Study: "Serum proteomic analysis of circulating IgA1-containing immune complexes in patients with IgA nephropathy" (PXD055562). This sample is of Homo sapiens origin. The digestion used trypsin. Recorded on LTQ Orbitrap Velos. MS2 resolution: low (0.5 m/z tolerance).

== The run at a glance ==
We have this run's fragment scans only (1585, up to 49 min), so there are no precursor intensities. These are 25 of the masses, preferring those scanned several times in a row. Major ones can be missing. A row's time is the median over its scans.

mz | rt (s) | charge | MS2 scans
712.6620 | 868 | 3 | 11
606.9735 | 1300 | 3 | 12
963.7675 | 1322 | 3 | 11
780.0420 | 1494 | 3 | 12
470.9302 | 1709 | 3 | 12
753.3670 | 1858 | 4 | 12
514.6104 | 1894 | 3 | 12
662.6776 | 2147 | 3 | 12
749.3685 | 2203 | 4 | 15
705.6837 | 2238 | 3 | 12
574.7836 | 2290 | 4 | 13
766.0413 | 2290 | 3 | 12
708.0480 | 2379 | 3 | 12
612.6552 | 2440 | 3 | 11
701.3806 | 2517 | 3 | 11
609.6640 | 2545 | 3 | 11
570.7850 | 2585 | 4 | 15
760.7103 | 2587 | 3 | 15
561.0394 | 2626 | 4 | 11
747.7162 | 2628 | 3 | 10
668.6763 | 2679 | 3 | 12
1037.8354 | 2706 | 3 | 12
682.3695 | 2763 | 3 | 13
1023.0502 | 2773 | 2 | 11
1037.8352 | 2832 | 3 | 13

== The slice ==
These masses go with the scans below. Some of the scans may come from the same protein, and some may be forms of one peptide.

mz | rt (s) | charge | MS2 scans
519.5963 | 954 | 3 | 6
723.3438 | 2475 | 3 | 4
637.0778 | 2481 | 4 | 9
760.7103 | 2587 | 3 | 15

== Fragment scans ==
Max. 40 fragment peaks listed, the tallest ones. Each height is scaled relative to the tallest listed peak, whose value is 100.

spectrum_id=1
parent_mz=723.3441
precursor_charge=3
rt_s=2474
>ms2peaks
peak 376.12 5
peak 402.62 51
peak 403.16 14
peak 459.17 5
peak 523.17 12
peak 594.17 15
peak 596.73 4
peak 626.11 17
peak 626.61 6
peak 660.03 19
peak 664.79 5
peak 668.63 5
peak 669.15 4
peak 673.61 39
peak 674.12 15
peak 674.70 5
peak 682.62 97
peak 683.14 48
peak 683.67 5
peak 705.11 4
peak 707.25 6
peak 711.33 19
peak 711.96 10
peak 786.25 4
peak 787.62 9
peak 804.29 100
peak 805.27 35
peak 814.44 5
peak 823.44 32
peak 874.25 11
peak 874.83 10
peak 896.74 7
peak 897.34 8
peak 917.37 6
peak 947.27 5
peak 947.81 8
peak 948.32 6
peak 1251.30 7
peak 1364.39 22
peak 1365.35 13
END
Top candidate: GDTFSCM[Oxidation]VGHEALPLAFTQK
Confidence: 90%
Not ruled out: n/a
Protein: Immunoglobulin heavy constant alpha 1 (IGHA1, P01876)
Peak assignments: 376.12: y3, 523.17: y4, 594.17: y5, 707.25: y6, 804.29: y7, 402.62: y7++, 917.37: y8, 459.17: y8++, 874.25: y16++, 948.32: y17++, 1251.30: b12, 626.11: b12++, 1364.39: b13, 682.62: b13++, 787.62: b15++, 823.44: b16++, 897.34: b17++, 947.27: b18++, 786.25: y7-H2O, 673.61: b13-H2O++, 814.44: b16-H2O++, 805.27: y7 iso1, 1365.35: b13 iso1

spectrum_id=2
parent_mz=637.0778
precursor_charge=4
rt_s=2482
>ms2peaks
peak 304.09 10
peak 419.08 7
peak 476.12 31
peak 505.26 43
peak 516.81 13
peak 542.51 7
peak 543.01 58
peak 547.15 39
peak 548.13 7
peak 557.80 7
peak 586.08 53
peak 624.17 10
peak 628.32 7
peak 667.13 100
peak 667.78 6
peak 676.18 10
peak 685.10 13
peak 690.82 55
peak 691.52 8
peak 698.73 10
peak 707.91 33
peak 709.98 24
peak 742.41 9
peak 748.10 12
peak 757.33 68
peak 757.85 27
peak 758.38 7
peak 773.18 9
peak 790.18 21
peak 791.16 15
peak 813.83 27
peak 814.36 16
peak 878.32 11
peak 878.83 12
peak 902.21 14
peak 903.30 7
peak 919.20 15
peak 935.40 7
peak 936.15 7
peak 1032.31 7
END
Top candidate: GVKIEFDEDDGPITVADAWRALK
Confidence: 85%
Not ruled out: n/a
Protein: E3 ubiquitin-protein ligase RNF19B (RNF19B, Q6ZMZ0)
Peak assignments: 757.33: y14++, 505.26: y14+++, 814.36: y15++, 878.83: y16++, 748.10: y14-H2O++

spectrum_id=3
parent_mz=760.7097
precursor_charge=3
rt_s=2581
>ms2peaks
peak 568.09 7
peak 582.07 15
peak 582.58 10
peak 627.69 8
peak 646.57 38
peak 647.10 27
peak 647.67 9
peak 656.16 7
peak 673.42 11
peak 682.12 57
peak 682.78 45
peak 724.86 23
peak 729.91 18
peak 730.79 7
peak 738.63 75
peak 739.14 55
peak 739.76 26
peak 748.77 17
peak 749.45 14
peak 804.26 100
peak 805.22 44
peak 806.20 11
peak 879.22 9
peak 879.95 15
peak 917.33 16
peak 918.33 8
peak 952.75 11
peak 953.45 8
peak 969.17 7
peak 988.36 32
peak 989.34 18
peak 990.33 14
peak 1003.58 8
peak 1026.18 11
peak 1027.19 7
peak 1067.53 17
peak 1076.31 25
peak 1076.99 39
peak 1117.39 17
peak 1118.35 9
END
Against scan 1, this peptide measures about 112.10 Da heavier. Recurring here: that scan's y7 and y8. Shifted by that mass, divided by the ion's charge: that scan's b12++ to 682.12 (b13++ here), b13++ to 738.63 (b14++ here), b16++ to 879.22 (b17++ here), b18++ to 1003.58 (b19++ here).
Top candidate: KGDTFSCMVGHEALPLAFTQK
Confidence: 99%
Not ruled out: n/a
Protein: Immunoglobulin heavy constant alpha 1 (IGHA1, P01876)
Peak assignments: 804.26: y7, 917.33: y8, 988.36: y9, 1117.39: y10, 627.69: y11++, 656.16: y12++, 1076.99: y20++, 739.14: b7, 969.17: b9, 1026.18: b10, 582.07: b11++, 646.57: b12++, 682.12: b13++, 738.63: b14++, 879.22: b17++, 952.75: b18++, 1003.58: b19++, 1067.53: b20++ or y20-H2O++, 805.22: y7 iso1, 918.33: y8 iso1, 989.34: y9 iso1, 1027.19: b10 iso1, 1118.35: y10 iso1

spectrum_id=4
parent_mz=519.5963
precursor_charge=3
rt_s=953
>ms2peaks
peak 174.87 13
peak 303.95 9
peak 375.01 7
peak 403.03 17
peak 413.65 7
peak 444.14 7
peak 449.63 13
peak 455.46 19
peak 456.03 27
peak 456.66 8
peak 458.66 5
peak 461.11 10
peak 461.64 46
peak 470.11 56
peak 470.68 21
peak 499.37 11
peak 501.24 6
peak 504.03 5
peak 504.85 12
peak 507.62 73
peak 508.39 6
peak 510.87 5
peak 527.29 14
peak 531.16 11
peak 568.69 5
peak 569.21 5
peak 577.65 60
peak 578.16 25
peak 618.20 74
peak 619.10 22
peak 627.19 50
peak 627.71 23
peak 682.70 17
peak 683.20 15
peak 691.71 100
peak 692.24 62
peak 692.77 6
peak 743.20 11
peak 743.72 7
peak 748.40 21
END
Top candidate: ACEVTHQGLSSPVTK
Confidence: 99%
Not ruled out: n/a
Protein: Immunoglobulin kappa light chain (P0DOX7) (or a close relative)
Peak assignments: 444.14: y4, 531.16: y5, 618.20: y6, 458.66: y9++, 527.29: y10++, 577.65: y11++, 627.19: y12++, 691.71: y13++, 743.20: y14++, 174.87: b2, 303.95: b3, 403.03: b4, 504.03: b5, 413.65: b8++, 470.11: b9++, 449.63: y9-H2O++, 568.69: y11-H2O++, 682.70: y13-H2O++, 461.11: b9-H2O++, 504.85: b10-H2O++, 375.01: a4, 619.10: y6 iso1

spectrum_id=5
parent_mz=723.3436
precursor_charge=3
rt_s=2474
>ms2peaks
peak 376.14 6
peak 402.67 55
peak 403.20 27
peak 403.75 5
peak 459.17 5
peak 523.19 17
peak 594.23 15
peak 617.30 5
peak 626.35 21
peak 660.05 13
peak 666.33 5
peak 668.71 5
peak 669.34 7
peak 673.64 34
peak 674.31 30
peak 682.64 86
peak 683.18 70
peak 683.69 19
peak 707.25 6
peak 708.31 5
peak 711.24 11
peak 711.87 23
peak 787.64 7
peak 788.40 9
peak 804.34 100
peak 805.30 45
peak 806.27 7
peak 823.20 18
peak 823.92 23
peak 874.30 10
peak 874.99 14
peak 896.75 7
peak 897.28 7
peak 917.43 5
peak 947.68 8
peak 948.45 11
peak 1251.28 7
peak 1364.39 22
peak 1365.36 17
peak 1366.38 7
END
The same precursor as scan 1 and at about the same time. Shared peaks include scan 1's y5, y6, y7, y7++, y8, y8++, y16++ and y17++.
Top candidate: GDTFSCM[Oxidation]VGHEALPLAFTQK
Confidence: 90%
Not ruled out: n/a
Protein: Immunoglobulin heavy constant alpha 1 (IGHA1, P01876)
Peak assignments: 376.14: y3, 523.19: y4, 594.23: y5, 707.25: y6, 804.34: y7, 402.67: y7++, 917.43: y8, 459.17: y8++, 874.30: y16++, 948.45: y17++, 1251.28: b12, 626.35: b12++, 1364.39: b13, 682.64: b13++, 787.64: b15++, 823.20: b16++, 896.75: b17++, 660.05: y18-H2O+++, 617.30: b12-H2O++, 673.64: b13-H2O++, 805.30: y7 iso1, 1365.36: b13 iso1

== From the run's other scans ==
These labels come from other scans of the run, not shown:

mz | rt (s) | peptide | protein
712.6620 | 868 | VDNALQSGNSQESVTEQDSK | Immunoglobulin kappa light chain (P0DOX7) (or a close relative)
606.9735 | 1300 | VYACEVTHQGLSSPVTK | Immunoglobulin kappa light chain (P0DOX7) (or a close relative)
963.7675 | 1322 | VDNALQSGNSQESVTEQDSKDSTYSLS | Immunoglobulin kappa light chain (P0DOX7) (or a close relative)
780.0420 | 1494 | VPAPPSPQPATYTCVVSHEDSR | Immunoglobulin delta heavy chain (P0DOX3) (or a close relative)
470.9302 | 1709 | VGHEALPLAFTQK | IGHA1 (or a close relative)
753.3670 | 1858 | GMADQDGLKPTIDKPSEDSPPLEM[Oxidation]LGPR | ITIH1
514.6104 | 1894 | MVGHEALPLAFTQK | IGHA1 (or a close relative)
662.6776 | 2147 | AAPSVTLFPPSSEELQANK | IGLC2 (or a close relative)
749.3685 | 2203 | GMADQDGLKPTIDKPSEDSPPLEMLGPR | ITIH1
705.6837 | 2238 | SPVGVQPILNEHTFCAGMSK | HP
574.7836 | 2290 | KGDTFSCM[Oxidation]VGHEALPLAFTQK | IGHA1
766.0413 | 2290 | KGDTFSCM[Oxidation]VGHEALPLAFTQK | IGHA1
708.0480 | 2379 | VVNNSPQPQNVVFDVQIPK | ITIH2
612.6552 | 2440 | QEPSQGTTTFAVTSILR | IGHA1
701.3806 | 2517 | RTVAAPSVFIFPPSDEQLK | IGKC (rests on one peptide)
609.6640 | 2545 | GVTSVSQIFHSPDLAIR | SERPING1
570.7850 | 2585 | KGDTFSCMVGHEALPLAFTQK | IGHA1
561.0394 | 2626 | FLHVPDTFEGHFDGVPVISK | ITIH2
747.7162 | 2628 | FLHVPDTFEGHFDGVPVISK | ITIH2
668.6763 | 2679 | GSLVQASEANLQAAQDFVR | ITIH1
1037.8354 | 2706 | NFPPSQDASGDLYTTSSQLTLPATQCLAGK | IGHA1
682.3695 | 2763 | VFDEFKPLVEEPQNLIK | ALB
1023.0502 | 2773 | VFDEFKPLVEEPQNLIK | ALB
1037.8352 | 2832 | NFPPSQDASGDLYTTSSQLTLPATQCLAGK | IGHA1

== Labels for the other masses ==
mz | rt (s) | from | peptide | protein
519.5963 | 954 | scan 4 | ACEVTHQGLSSPVTK | Immunoglobulin kappa light chain (P0DOX7) (or a close relative)
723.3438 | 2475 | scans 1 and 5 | GDTFSCM[Oxidation]VGHEALPLAFTQK | IGHA1
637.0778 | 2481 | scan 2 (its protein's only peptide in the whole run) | GVKIEFDEDDGPITVADAWRALK | RNF19B (rests on one peptide)
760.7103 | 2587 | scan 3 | KGDTFSCMVGHEALPLAFTQK | IGHA1

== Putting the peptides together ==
- Scans 1, 3 and 5: 2 peptides of Immunoglobulin heavy constant alpha 1 (IGHA1, P01876). These scans cover residues 307-327 of its 398 residues.